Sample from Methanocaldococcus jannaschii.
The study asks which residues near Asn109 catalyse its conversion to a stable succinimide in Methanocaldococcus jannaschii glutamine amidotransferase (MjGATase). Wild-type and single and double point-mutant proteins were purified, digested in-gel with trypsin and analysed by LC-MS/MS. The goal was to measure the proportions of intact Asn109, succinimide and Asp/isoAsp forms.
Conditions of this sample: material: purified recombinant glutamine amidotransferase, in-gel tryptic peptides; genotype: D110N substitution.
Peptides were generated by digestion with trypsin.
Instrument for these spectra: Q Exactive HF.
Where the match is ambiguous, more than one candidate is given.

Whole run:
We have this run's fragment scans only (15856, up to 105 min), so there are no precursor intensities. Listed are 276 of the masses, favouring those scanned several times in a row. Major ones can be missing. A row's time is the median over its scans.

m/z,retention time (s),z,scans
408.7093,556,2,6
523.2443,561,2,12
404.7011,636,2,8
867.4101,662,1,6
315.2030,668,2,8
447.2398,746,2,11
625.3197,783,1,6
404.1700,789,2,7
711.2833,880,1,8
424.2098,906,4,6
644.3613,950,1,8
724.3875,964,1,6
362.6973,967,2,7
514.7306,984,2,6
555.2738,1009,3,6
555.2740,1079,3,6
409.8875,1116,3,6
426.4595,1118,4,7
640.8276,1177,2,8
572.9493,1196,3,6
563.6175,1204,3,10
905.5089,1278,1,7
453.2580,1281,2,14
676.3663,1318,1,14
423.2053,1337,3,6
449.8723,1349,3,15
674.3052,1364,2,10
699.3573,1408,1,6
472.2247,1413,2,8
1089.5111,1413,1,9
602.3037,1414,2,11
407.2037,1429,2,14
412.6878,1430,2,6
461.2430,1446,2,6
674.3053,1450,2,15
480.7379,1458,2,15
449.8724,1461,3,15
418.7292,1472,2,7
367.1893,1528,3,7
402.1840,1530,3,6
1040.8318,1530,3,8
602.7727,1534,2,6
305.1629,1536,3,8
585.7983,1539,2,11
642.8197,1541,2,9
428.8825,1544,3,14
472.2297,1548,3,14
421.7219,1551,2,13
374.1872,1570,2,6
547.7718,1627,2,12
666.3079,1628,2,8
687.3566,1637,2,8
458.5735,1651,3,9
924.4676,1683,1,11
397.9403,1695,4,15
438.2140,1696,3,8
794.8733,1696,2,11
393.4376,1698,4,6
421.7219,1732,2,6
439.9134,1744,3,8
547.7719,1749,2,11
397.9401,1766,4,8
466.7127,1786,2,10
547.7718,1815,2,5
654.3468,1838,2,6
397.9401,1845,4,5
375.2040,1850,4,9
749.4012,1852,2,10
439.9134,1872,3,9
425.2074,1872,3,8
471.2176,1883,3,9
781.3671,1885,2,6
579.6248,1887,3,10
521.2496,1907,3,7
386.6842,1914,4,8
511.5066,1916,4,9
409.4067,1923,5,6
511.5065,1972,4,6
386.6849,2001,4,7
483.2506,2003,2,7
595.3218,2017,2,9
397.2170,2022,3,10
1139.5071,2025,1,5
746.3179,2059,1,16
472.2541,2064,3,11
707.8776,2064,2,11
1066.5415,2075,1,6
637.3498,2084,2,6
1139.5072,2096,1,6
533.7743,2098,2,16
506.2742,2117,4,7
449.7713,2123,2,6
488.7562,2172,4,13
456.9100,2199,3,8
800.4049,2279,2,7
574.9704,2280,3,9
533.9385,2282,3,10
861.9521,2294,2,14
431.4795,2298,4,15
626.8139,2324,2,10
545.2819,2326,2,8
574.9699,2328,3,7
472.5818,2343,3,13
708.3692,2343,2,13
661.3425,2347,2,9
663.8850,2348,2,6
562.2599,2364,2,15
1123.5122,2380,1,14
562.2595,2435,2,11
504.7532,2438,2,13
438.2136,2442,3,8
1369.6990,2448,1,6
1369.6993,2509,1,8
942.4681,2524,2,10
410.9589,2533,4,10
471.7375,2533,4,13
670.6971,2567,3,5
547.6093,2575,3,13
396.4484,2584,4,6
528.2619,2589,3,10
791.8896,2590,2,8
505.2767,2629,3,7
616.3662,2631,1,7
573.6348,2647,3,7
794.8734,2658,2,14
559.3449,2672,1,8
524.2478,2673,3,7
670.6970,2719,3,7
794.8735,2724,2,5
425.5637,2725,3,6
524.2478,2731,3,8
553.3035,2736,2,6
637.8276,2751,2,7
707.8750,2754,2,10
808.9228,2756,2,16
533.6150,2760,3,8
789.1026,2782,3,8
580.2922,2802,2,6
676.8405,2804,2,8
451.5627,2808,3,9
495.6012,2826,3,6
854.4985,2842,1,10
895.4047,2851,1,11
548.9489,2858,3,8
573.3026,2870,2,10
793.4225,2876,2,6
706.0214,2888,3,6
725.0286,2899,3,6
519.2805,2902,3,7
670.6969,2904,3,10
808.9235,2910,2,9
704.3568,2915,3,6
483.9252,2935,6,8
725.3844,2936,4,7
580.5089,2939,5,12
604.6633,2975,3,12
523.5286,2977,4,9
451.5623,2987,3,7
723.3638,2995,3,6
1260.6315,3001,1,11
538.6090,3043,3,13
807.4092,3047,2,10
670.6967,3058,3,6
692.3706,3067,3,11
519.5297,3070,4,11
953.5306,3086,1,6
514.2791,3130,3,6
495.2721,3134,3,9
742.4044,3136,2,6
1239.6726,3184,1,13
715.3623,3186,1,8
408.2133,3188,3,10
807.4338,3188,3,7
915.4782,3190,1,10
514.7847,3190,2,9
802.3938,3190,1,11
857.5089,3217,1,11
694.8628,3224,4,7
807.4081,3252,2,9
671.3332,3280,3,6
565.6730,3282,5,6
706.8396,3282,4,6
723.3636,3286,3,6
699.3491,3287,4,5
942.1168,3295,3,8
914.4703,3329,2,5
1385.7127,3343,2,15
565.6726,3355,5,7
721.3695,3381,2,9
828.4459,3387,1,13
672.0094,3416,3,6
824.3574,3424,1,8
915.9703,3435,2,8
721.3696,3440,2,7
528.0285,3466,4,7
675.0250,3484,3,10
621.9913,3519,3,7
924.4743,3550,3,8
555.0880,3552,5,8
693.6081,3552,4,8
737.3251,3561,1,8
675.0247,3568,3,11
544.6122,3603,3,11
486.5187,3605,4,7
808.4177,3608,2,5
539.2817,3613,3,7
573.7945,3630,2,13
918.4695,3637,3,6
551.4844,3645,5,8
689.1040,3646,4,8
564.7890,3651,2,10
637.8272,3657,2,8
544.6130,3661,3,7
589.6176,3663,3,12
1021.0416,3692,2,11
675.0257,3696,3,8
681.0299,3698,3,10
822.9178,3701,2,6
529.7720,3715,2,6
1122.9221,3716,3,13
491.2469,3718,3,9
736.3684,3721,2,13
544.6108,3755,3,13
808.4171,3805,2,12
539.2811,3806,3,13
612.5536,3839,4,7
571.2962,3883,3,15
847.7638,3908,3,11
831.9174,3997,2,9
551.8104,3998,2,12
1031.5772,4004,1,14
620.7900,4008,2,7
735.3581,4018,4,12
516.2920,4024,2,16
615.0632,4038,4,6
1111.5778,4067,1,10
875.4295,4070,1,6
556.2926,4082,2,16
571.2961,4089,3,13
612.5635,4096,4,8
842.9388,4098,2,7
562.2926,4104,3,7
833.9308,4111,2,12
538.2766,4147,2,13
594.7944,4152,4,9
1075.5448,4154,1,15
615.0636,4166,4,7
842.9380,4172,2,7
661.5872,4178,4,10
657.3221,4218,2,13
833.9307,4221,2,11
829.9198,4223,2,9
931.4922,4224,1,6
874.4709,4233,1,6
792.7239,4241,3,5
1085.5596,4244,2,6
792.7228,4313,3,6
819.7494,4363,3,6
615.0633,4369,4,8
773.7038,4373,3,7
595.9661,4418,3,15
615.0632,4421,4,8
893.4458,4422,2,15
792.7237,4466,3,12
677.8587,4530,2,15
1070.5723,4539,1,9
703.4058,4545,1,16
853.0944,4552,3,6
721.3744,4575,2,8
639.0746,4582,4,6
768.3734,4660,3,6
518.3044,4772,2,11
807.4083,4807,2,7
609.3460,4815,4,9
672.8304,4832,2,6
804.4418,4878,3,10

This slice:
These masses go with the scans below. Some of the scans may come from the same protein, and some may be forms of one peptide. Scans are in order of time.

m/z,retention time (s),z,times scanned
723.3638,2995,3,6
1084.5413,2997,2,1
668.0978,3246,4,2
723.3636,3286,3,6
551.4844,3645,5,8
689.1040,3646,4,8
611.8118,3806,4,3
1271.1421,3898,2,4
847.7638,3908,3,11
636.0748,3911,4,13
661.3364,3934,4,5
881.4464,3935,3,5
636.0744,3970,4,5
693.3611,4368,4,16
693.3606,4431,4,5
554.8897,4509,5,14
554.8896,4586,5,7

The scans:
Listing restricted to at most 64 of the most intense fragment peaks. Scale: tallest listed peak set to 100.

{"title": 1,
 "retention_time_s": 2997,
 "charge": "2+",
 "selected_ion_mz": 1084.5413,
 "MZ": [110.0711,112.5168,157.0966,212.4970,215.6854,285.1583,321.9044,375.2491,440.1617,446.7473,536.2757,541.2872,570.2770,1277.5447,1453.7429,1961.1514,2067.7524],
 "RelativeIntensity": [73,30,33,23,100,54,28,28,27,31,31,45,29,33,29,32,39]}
Possible sequences: unknown

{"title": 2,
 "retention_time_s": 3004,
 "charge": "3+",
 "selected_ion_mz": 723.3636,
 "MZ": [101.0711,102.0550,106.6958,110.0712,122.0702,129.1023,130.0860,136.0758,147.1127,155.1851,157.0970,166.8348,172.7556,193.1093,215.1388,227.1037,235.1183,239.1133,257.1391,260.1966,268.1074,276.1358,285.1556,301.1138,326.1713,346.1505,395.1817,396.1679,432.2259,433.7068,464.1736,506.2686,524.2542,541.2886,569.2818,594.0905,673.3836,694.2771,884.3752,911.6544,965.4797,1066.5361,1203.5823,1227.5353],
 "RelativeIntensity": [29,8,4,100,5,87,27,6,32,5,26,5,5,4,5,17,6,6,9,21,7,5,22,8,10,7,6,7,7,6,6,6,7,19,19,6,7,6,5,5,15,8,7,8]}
Possible sequences:
1) GVQFHPEVAHTEYGNEILK | 0.99
Peak labels: y_1 (147.1127), y_2 (260.1966), y_6 (673.3836), y_9 (1066.5361), b_2 (157.0970), b_3 (285.1556), b_4 (432.2259), b_5 (569.2818), b_9 (965.4797), b_11 (1203.5823), y_1-NH3 (130.0860), b_5-H2O++ (276.1358), a_2 (129.1023), a_5 (541.2886), int(PE) (227.1037), int(HP) (235.1183), int(HT) (239.1133), int(GNE) (301.1138), int(PEV) (326.1713), int(EYGN) (464.1736), immonium Q (101.0711), immonium E (102.0550), immonium H (110.0712), immonium Y (136.0758)

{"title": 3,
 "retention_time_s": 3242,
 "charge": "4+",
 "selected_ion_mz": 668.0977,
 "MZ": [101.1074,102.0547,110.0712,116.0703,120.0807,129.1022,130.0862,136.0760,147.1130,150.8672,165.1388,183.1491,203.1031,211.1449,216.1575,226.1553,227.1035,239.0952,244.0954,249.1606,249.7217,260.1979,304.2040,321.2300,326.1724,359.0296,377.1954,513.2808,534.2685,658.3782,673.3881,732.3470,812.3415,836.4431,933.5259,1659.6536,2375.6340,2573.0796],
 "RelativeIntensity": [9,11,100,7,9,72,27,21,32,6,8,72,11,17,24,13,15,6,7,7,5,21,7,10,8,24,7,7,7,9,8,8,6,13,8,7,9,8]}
Relative to scan 2, the neutral mass is about 501.29 Da heavier. Shared peaks include scan 2's y_1, y_2 and y_6. Shifted by that mass: that scan's b_4 to 933.5259 (b_8 here).
Possible sequences:
1) KPIYGVQFHPEVAHTEYGNEILK | 0.90
Peak labels: y_1 (147.1130), y_2 (260.1979), y_6 (673.3881), y_7 (836.4431), b_2 (226.1553), b_8 (933.5259), y_1-H2O (129.1022), y_1-NH3 (130.0862), b_3-H2O (321.2300), a_1 (101.1074), int(PI-CO) (183.1491), int(PI) (211.1449), int(PE) (227.1035), int(NE) (244.0954), int(PEV) (326.1724), int(PEVAH) (534.2685), immonium E (102.0547), immonium H (110.0712), immonium F (120.0807), immonium Y (136.0760)

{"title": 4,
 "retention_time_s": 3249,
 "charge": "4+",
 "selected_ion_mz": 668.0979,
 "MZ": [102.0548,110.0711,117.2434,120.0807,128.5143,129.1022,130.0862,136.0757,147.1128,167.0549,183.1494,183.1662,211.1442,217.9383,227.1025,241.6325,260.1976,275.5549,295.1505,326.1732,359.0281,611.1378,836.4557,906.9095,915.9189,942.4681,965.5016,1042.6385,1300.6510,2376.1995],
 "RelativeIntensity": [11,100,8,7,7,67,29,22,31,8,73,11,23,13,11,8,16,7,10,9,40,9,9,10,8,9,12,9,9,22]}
Same precursor as scan 3 and at about the same time. The peaks in common include that scan's y_1, y_2 and y_7.
Possible sequences:
1) KPIYGVQFHPEVAHTEYGNEILK | 0.60
2) none of these | 0.40
Peak labels: y_1 (147.1128), y_2 (260.1976), y_7 (836.4557), y_8 (965.5016), y_16++ (942.4681), y_1-H2O (129.1022), y_1-NH3 (130.0862), int(PEV) (326.1732), immonium E (102.0548), immonium H (110.0711), immonium F (120.0807), immonium Y (136.0757)

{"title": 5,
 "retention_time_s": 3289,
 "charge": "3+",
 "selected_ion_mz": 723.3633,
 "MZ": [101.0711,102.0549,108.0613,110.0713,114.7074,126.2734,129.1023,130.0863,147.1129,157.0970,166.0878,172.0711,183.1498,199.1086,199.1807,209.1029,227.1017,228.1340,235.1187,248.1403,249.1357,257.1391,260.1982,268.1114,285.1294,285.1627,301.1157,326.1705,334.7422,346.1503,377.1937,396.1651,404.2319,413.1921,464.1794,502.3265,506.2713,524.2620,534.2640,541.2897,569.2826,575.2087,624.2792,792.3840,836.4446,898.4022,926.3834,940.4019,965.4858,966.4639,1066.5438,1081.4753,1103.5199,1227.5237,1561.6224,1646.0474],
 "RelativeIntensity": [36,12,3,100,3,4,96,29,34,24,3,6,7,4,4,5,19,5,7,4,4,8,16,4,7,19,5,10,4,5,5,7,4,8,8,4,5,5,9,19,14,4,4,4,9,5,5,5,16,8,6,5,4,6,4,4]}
The same precursor as scan 2, but 5 min later. Shared peaks include scan 2's b_2, b_5, b_9, y_1, y_2 and y_9.
Possible sequences:
1) GVQFHPEVAHTEYGNEILK | 0.99
Peak labels: y_1 (147.1129), y_2 (260.1982), y_4 (502.3265), y_7 (836.4446), y_9 (1066.5438), b_2 (157.0970), b_5 (569.2826), b_9 (965.4858), b_16++ (898.4022), y_1-NH3 (130.0863), a_2 (129.1023), a_5 (541.2897), int(GN) (172.0711), int(PE-CO) (199.1086), int(AH) (209.1029), int(PE) (227.1017), int(VQ) (228.1340), int(HP) (235.1187), int(GNE) (301.1157), int(PEV) (326.1705), int(QFH) (413.1921), int(EYGN) (464.1794), int(PEVAH) (534.2640), immonium Q (101.0711), immonium E (102.0549), immonium H (110.0713)

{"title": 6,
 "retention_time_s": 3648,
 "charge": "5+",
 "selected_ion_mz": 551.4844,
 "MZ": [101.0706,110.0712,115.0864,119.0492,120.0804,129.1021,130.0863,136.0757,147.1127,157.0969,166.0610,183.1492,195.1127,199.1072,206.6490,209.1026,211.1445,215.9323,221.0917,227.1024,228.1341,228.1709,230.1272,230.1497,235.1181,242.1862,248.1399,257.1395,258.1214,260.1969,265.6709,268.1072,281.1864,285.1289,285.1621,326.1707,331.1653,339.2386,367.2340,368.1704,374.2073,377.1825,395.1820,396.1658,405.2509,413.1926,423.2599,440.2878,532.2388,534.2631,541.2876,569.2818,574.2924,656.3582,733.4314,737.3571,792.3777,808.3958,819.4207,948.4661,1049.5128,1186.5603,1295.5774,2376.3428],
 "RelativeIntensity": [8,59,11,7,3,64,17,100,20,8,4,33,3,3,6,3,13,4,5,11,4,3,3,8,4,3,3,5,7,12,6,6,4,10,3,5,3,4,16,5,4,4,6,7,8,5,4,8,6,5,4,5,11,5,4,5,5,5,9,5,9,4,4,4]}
Possible sequences:
1) TKPIYGVQFHPEVAHTEYGN[Ammonia-loss]EILK | 0.35
2) none of these | 0.65
Peak labels: y_1 (147.1127), y_2 (260.1969), y_6 (656.3582), y_7 (819.4207), y_8 (948.4661), y_9 (1049.5128), b_2 (230.1497), b_4 (440.2878), y_1-H2O (129.1021), y_1-NH3 (130.0863), y_2-H2O (242.1862), b_4-NH3 (423.2599), int(GV) (157.0969), int(PI-CO) (183.1492), int(PE-CO) (199.1072), int(AH) (209.1026), int(PI) (211.1445), int(YG) (221.0917), int(PE) (227.1024), int(VQ) (228.1341), int(HP) (235.1181), int(PEV) (326.1707), int(KPI) (339.2386), int(PIY) (374.2073), int(QFH) (413.1926), int(PEVAH) (534.2631), immonium Q (101.0706), immonium H (110.0712), immonium F (120.0804), immonium Y (136.0757)

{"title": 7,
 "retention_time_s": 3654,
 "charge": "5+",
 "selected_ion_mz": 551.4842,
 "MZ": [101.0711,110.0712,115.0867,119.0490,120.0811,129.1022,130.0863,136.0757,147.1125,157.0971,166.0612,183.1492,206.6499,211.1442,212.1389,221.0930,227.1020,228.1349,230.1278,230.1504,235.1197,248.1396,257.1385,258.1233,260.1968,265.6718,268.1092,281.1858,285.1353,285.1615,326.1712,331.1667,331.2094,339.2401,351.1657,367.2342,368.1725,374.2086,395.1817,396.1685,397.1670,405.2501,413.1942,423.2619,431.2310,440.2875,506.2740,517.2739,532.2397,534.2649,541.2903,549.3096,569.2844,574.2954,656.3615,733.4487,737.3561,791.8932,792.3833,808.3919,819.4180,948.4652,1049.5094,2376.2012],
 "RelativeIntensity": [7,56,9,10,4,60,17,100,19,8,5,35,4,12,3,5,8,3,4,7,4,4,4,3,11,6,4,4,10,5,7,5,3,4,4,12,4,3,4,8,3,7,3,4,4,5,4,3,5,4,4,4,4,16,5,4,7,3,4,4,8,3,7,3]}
Possible sequences:
1) TKPIYGVQFHPEVAHTEYGN[Ammonia-loss]EILK | 0.35
2) none of these | 0.65
Peak labels: y_1 (147.1125), y_2 (260.1968), y_6 (656.3615), y_7 (819.4180), y_8 (948.4652), y_9 (1049.5094), y_14++ (791.8932), b_2 (230.1504), b_4 (440.2875), y_1-H2O (129.1022), y_1-NH3 (130.0863), b_2-H2O (212.1389), b_4-NH3 (423.2619), int(GV) (157.0971), int(PI-CO) (183.1492), int(PI) (211.1442), int(YG) (221.0930), int(PE) (227.1020), int(VQ) (228.1349), int(HP) (235.1197), int(FH-CO) (257.1385), int(FH) (285.1353), int(PEV) (326.1712), int(KPI) (339.2401), int(PIY) (374.2086), int(QFH) (413.1942), int(PIYG) (431.2310), int(PEVAH) (534.2649), immonium Q (101.0711), immonium H (110.0712), immonium F (120.0811), immonium Y (136.0757)

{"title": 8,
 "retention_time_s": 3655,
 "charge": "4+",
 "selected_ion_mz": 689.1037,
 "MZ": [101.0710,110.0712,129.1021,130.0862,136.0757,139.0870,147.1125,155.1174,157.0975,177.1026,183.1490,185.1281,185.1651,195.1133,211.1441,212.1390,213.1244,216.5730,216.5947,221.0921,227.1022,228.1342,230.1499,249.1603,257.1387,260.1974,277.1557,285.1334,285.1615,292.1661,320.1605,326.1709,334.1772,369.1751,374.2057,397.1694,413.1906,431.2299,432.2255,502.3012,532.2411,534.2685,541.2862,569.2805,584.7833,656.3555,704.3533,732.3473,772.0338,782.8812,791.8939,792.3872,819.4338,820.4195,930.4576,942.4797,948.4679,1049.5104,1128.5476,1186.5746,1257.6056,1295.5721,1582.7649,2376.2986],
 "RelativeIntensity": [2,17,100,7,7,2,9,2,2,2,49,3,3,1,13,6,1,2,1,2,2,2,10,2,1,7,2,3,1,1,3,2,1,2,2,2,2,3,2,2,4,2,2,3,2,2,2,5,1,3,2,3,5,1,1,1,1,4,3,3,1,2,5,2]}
Possible sequences: none found

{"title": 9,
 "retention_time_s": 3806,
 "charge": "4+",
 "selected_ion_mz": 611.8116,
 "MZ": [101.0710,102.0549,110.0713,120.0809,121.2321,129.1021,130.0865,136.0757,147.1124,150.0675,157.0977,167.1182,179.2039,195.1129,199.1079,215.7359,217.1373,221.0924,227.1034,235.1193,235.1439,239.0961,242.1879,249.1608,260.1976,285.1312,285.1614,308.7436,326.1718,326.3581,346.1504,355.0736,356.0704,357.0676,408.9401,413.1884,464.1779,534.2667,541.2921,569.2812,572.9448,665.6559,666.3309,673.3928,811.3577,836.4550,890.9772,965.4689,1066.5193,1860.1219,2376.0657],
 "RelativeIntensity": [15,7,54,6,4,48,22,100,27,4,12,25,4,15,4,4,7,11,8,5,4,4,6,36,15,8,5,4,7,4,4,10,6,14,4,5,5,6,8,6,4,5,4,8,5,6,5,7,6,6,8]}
Relative to scan 3, this peptide measures about 225.14 Da lighter. Shared peaks include that scan's y_1, y_2, y_6 and y_7.
Possible sequences:
1) IYGVQFHPEVAHTEYGNEILK | 0.60
2) none of these | 0.40
Peak labels: y_1 (147.1124), y_2 (260.1976), y_6 (673.3928), y_7 (836.4550), y_1-H2O (129.1021), y_1-NH3 (130.0865), y_2-H2O (242.1879), a_2 (249.1608), int(GV) (157.0977), int(PE-CO) (199.1079), int(YG) (221.0924), int(PE) (227.1034), int(HP) (235.1193), int(PEV) (326.1718), int(EYGN) (464.1779), int(PEVAH) (534.2667), immonium Q (101.0710), immonium E (102.0549), immonium H (110.0713), immonium F (120.0809), immonium Y (136.0757)

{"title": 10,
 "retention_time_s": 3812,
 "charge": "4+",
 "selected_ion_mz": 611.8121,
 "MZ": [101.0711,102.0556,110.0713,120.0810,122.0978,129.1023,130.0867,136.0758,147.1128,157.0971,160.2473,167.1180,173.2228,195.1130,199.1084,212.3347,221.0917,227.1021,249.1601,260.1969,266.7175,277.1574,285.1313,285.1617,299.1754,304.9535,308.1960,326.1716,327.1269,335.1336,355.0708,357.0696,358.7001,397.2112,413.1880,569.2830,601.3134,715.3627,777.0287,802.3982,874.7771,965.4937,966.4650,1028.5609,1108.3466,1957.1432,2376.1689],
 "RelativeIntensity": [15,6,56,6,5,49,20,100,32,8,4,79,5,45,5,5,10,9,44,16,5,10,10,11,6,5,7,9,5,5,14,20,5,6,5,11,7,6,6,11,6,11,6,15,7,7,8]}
Possible sequences:
1) IYGVQFHPEVAHTEYGNEILK | 0.60
2) none of these | 0.40
Peak labels: y_1 (147.1128), y_2 (260.1969), y_8 (965.4937), b_2 (277.1574), y_1-H2O (129.1023), y_1-NH3 (130.0867), a_2 (249.1601), int(PEV) (326.1716), int(YGN) (335.1336), int(PEVA) (397.2112), immonium Q (101.0711), immonium E (102.0556), immonium H (110.0713), immonium F (120.0810), immonium Y (136.0758)

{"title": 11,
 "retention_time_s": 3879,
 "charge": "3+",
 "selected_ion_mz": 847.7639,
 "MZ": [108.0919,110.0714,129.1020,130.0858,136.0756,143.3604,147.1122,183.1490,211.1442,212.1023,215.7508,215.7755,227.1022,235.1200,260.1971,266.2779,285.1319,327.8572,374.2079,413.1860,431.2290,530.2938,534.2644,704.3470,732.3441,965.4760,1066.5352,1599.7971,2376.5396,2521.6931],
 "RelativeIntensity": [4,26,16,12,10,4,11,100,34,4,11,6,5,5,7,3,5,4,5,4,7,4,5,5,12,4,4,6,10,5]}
Relative to scan 2, this peptide measures about 373.20 Da heavier. The peaks in common include scan 2's y_1, y_2 and y_9. Shifted by that mass: scan 2's b_2 to 530.2938 (b_5 here).
Possible sequences:
1) PIYGVQFHPEVAHTEYGNEILK | 0.90
Peak labels: y_1 (147.1122), y_2 (260.1971), y_8 (965.4760), y_9 (1066.5352), y_14 (1599.7971), b_2 (211.1442), b_3 (374.2079), b_4 (431.2290), b_5 (530.2938), y_1-H2O (129.1020), y_1-NH3 (130.0858), a_2 (183.1490), int(PE) (227.1022), int(HP) (235.1200), int(FH) (285.1319), int(PEVAH) (534.2644), immonium H (110.0714), immonium Y (136.0756)

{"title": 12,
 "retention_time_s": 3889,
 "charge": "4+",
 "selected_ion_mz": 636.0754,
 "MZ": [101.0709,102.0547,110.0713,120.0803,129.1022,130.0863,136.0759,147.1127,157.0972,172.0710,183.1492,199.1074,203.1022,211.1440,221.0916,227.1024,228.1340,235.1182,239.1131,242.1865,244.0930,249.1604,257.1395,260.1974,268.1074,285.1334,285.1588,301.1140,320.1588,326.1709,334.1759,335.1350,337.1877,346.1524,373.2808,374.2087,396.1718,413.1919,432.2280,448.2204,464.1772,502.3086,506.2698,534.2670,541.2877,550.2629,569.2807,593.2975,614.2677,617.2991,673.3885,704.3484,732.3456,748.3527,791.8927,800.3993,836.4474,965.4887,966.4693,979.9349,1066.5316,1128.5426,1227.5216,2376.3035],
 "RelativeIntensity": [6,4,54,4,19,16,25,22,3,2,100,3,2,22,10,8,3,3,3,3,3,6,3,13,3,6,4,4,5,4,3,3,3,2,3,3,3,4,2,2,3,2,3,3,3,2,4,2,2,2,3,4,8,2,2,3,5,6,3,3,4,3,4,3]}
The same neutral mass as scan 11, at another charge and at about the same time. Recurring here: scan 11's b_2, b_3, y_1, y_2, y_8 and y_9.
Possible sequences:
1) PIYGVQFHPEVAHTEYGNEILK | 0.99
Peak labels: y_1 (147.1127), y_2 (260.1974), y_3 (373.2808), y_6 (673.3885), y_7 (836.4474), y_8 (965.4887), y_9 (1066.5316), y_14++ (800.3993), y_18+++ (704.3484), b_2 (211.1440), b_3 (374.2087), b_15+++ (569.2807), y_1-H2O (129.1022), y_1-NH3 (130.0863), y_2-H2O (242.1865), y_10-H2O++ (593.2975), y_14-NH3++ (791.8927), a_2 (183.1492), int(GV) (157.0972), int(GN) (172.0710), int(PE-CO) (199.1074), int(YG) (221.0916), int(PE) (227.1024), int(VQ) (228.1340), int(HP) (235.1182), int(HT) (239.1131), int(NE) (244.0930), int(FH-CO) (257.1395), int(FH) (285.1334), int(GNE) (301.1140), int(YGV) (320.1588), int(PEV) (326.1709), int(IYG) (334.1759), int(YGN) (335.1350), int(QFH) (413.1919), int(YGVQ) (448.2204), int(EYGN) (464.1772), int(PEVAH) (534.2670), immonium Q (101.0709), immonium E (102.0547), immonium H (110.0713), immonium F (120.0803), immonium Y (136.0759)

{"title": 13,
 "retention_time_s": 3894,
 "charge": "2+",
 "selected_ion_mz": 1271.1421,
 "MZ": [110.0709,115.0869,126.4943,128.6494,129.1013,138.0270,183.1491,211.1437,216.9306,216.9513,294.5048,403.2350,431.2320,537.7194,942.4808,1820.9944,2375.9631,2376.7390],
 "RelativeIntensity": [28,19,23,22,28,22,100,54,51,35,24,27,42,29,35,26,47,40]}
Possible sequences:
1) PIYGVQFHPEVAHTEYGNEILK | 0.60
2) none of these | 0.40
Peak labels: b_2 (211.1437), b_4 (431.2320), b_8 (942.4808), y_1-H2O (129.1013), a_2 (183.1491), a_4 (403.2350), immonium H (110.0709)

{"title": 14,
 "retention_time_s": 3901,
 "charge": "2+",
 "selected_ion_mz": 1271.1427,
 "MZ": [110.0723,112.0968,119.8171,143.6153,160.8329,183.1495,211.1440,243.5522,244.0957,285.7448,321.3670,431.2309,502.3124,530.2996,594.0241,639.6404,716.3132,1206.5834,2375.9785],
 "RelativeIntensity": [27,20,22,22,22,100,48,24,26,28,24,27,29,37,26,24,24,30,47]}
The same neutral mass as scan 11, in a different charge state and at about the same time. The peaks in common include that scan's b_2, b_4 and b_5.
Possible sequences:
1) PIYGVQFHPEVAHTEYGNEILK | 0.60
2) none of these | 0.40
Peak labels: b_2 (211.1440), b_4 (431.2309), b_5 (530.2996), a_2 (183.1495), immonium H (110.0723)

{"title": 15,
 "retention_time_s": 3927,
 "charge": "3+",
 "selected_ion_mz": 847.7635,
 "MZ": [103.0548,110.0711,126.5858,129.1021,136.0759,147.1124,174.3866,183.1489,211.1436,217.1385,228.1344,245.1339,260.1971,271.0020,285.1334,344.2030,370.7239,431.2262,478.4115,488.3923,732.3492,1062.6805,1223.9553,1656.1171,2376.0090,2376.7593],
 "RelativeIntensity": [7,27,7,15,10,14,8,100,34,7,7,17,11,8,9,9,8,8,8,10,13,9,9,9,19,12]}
Same precursor as scan 11. The peaks in common include scan 11's b_2, b_4, y_1 and y_2.
Possible sequences:
1) PIYGVQFHPEVAHTEYGNEILK | 0.60
2) none of these | 0.40
Peak labels: y_1 (147.1124), y_2 (260.1971), b_2 (211.1436), b_4 (431.2262), y_1-H2O (129.1021), a_2 (183.1489), int(VQ) (228.1344), int(FH) (285.1334), immonium H (110.0711), immonium Y (136.0759)

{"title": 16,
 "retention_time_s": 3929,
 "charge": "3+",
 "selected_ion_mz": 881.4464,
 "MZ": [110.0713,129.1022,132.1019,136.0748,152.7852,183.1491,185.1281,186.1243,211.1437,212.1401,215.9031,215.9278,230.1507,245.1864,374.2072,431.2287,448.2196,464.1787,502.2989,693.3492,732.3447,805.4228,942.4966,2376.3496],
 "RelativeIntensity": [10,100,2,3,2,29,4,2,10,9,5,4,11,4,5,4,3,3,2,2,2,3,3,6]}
Possible sequences:
1) TKPIYGVQFHPEVAHTEYGNEIL | 0.60
2) none of these | 0.40
Peak labels: y_1 (132.1019), y_2 (245.1864), b_2 (230.1507), b_2-H2O (212.1401), immonium H (110.0713), immonium Y (136.0748)

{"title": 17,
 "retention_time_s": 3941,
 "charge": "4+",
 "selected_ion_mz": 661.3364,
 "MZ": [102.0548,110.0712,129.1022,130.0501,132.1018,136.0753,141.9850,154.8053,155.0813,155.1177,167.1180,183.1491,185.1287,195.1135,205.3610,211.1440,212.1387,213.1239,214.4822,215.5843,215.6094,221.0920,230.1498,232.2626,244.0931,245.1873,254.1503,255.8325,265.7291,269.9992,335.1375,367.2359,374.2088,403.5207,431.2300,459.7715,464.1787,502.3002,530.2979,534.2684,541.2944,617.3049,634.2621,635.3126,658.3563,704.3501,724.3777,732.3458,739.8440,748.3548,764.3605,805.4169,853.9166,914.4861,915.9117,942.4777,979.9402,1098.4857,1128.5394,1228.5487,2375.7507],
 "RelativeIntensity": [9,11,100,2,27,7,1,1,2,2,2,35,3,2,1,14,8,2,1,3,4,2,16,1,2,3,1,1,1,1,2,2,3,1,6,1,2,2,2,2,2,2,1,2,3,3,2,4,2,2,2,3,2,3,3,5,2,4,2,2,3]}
Possible sequences:
1) TKPIYGVQFHPEVAHTEYGNEIL | 0.60
2) none of these | 0.40
Peak labels: y_1 (132.1018), y_2 (245.1873), b_2 (230.1498), y_10-H2O (1128.5394), b_2-H2O (212.1387), b_2-NH3 (213.1239), int(YGN) (335.1375), int(PIY) (374.2088), int(PIYG) (431.2300), int(EYGN) (464.1787), int(KPIY) (502.3002), int(PIYGV) (530.2979), int(PEVAH) (534.2684), int(PEVAHT) (635.3126), int(PIYGVQ) (658.3563), immonium E (102.0548), immonium H (110.0712), immonium Y (136.0753)

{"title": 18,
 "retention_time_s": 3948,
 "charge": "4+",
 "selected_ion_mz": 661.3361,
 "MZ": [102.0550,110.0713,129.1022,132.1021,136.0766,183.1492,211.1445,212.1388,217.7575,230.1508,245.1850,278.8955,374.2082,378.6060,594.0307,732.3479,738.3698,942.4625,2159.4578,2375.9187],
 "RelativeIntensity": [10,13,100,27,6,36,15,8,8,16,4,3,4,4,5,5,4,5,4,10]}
Possible sequences:
1) TKPIYGVQFHPEVAHTEYGNEIL | 0.60
2) none of these | 0.40
Peak labels: y_1 (132.1021), y_2 (245.1850), y_16++ (942.4625), b_2 (230.1508), b_2-H2O (212.1388), int(PIY) (374.2082), immonium E (102.0550), immonium H (110.0713), immonium Y (136.0766)

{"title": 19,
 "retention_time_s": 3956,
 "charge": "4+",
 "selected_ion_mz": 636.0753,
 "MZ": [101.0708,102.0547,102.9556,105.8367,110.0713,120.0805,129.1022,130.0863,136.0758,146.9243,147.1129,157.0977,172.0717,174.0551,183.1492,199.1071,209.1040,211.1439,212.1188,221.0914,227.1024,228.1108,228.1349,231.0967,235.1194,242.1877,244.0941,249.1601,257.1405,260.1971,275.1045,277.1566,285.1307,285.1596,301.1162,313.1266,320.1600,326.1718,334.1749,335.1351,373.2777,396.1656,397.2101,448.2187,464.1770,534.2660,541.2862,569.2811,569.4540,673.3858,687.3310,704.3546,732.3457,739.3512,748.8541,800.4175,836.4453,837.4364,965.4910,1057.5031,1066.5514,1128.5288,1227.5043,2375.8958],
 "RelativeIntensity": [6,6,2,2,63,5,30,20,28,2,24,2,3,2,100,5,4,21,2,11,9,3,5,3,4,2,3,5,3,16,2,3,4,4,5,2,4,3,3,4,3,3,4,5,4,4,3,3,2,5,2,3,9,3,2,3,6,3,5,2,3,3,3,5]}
The same precursor as scan 12. Shared peaks include that scan's y_2, y_3, y_6, y_7, y_8, y_9, y_14++ and y_18+++.
Possible sequences:
1) PIYGVQFHPEVAHTEYGNEILK | 0.90
Peak labels: y_1 (147.1129), y_2 (260.1971), y_3 (373.2777), y_6 (673.3858), y_7 (836.4453), y_8 (965.4910), y_9 (1066.5514), y_14++ (800.4175), y_18+++ (704.3546), b_2 (211.1439), b_15+++ (569.2811), y_1-H2O (129.1022), y_1-NH3 (130.0863), y_2-H2O (242.1877), a_2 (183.1492), int(GV) (157.0977), int(GN) (172.0717), int(PE-CO) (199.1071), int(AH) (209.1040), int(YG) (221.0914), int(PE) (227.1024), int(VQ) (228.1349), int(TE) (231.0967), int(HP) (235.1194), int(NE) (244.0941), int(GNE) (301.1162), int(YGV) (320.1600), int(PEV) (326.1718), int(IYG) (334.1749), int(YGN) (335.1351), int(PEVA) (397.2101), int(YGVQ) (448.2187), int(EYGN) (464.1770), int(PEVAH) (534.2660), immonium Q (101.0708), immonium E (102.0547), immonium H (110.0713), immonium F (120.0805), immonium Y (136.0758)

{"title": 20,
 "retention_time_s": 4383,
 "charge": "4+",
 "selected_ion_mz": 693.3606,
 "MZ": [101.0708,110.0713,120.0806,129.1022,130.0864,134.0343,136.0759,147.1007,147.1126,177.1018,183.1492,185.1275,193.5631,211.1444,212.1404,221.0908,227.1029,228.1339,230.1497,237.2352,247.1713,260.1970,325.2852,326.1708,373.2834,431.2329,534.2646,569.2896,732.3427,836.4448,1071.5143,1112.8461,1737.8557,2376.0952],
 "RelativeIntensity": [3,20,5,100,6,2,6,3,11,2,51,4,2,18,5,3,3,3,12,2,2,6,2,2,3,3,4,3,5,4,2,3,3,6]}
Compared with scan 3, the neutral mass is about 101.05 Da heavier. The peaks in common include scan 3's y_1, y_2 and y_7.
Possible sequences:
1) TKPIYGVQFHPEVAHTEYGNEILK | 0.60
2) none of these | 0.40
Peak labels: y_1 (147.1126), y_2 (260.1970), y_3 (373.2834), y_7 (836.4448), b_2 (230.1497), y_1-H2O (129.1022), y_1-NH3 (130.0864), b_2-H2O (212.1404), int(PEV) (326.1708), int(PEVAH) (534.2646), immonium Q (101.0708), immonium H (110.0713), immonium F (120.0806), immonium Y (136.0759)

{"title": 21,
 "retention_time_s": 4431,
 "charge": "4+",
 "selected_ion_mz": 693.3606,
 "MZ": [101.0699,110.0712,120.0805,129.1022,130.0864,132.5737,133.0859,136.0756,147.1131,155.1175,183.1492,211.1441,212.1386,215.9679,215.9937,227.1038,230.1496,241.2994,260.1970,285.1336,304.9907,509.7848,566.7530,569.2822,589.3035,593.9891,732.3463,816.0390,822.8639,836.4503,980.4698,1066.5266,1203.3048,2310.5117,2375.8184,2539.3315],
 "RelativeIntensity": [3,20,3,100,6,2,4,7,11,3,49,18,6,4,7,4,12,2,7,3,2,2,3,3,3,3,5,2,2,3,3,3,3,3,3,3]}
Relative to scan 3, the neutral mass is about 101.05 Da heavier. Shared peaks include scan 3's y_1, y_2 and y_7.
Possible sequences:
1) TKPIYGVQFHPEVAHTEYGNEILK | 0.60
2) none of these | 0.40
Peak labels: y_1 (147.1131), y_2 (260.1970), y_7 (836.4503), b_2 (230.1496), y_1-H2O (129.1022), y_1-NH3 (130.0864), b_2-H2O (212.1386), immonium Q (101.0699), immonium H (110.0712), immonium F (120.0805), immonium Y (136.0756)

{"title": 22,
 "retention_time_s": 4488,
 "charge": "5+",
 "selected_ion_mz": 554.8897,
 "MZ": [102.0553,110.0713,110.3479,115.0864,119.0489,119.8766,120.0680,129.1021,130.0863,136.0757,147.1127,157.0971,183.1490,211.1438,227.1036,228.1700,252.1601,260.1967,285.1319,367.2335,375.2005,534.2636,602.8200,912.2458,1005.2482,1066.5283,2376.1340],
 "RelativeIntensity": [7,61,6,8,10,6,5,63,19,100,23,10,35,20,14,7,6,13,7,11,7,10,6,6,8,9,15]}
Compared with scan 12, the neutral mass is about 229.14 Da heavier. Shared peaks include scan 12's y_1, y_2 and y_9.
Possible sequences:
1) TKPIYGVQFHPEVAHTEYGNEILK | 0.60
2) none of these | 0.40
Peak labels: y_1 (147.1127), y_2 (260.1967), y_9 (1066.5283), y_1-H2O (129.1021), y_1-NH3 (130.0863), int(GV) (157.0971), int(PI-CO) (183.1490), int(PI) (211.1438), int(PE) (227.1036), int(FH) (285.1319), int(VQF) (375.2005), int(PEVAH) (534.2636), immonium E (102.0553), immonium H (110.0713), immonium Y (136.0757)

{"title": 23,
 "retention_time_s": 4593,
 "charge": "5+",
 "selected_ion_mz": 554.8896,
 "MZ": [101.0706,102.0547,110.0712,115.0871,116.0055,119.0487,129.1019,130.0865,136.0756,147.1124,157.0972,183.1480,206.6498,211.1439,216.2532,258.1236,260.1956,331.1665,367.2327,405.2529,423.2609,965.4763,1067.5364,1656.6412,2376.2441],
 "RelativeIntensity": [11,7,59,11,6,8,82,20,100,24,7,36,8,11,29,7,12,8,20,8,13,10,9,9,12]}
Compared with scan 12, the neutral mass is about 229.14 Da heavier. Recurring here: that scan's y_1, y_2 and y_8.
Possible sequences:
1) TKPIYGVQFHPEVAHTEYGNEILK | 0.60
2) none of these | 0.40
Peak labels: y_1 (147.1124), y_2 (260.1956), y_8 (965.4763), y_1-H2O (129.1019), y_1-NH3 (130.0865), b_4-NH3 (423.2609), int(GV) (157.0972), int(PI-CO) (183.1480), int(PI) (211.1439), immonium Q (101.0706), immonium E (102.0547), immonium H (110.0712), immonium Y (136.0756)

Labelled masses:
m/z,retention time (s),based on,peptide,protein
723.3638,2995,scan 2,GVQFHPEVAHTEYGNEILK,guaAA
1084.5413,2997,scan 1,unlabelled,-
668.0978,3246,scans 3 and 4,KPIYGVQFHPEVAHTEYGNEILK,guaAA
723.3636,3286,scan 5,GVQFHPEVAHTEYGNEILK,guaAA
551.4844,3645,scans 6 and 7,TKPIYGVQFHPEVAHTEYGN[Ammonia-loss]EILK (only a guess),"guaAA, if the peptide is right"
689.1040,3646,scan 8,unlabelled,-
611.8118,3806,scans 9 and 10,IYGVQFHPEVAHTEYGNEILK (uncertain),"guaAA, if the peptide is right"
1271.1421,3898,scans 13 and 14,PIYGVQFHPEVAHTEYGNEILK (uncertain),"guaAA, if the peptide is right"
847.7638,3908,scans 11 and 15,PIYGVQFHPEVAHTEYGNEILK,guaAA
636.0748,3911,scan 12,PIYGVQFHPEVAHTEYGNEILK,guaAA
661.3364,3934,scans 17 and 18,TKPIYGVQFHPEVAHTEYGNEIL (uncertain),"guaAA, if the peptide is right"
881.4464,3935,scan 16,TKPIYGVQFHPEVAHTEYGNEIL (uncertain),"guaAA, if the peptide is right"
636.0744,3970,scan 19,PIYGVQFHPEVAHTEYGNEILK,guaAA
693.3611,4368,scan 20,TKPIYGVQFHPEVAHTEYGNEILK (uncertain),"guaAA, if the peptide is right"
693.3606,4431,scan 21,TKPIYGVQFHPEVAHTEYGNEILK (uncertain),"guaAA, if the peptide is right"
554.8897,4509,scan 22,TKPIYGVQFHPEVAHTEYGNEILK (uncertain),"guaAA, if the peptide is right"
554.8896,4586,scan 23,TKPIYGVQFHPEVAHTEYGNEILK (uncertain),"guaAA, if the peptide is right"

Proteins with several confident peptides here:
- Scans 2, 3, 5, 11, 12 and 19: 3 peptides of GMP synthase [glutamine-hydrolyzing] subunit A (guaAA, Q58970). These scans cover residues 155-177 of its 188 residues. Scans 4, 6, 7, 9, 10, 13, 14, 15, 16, 17, 18, 20, 21, 22 and 23 may belong here too.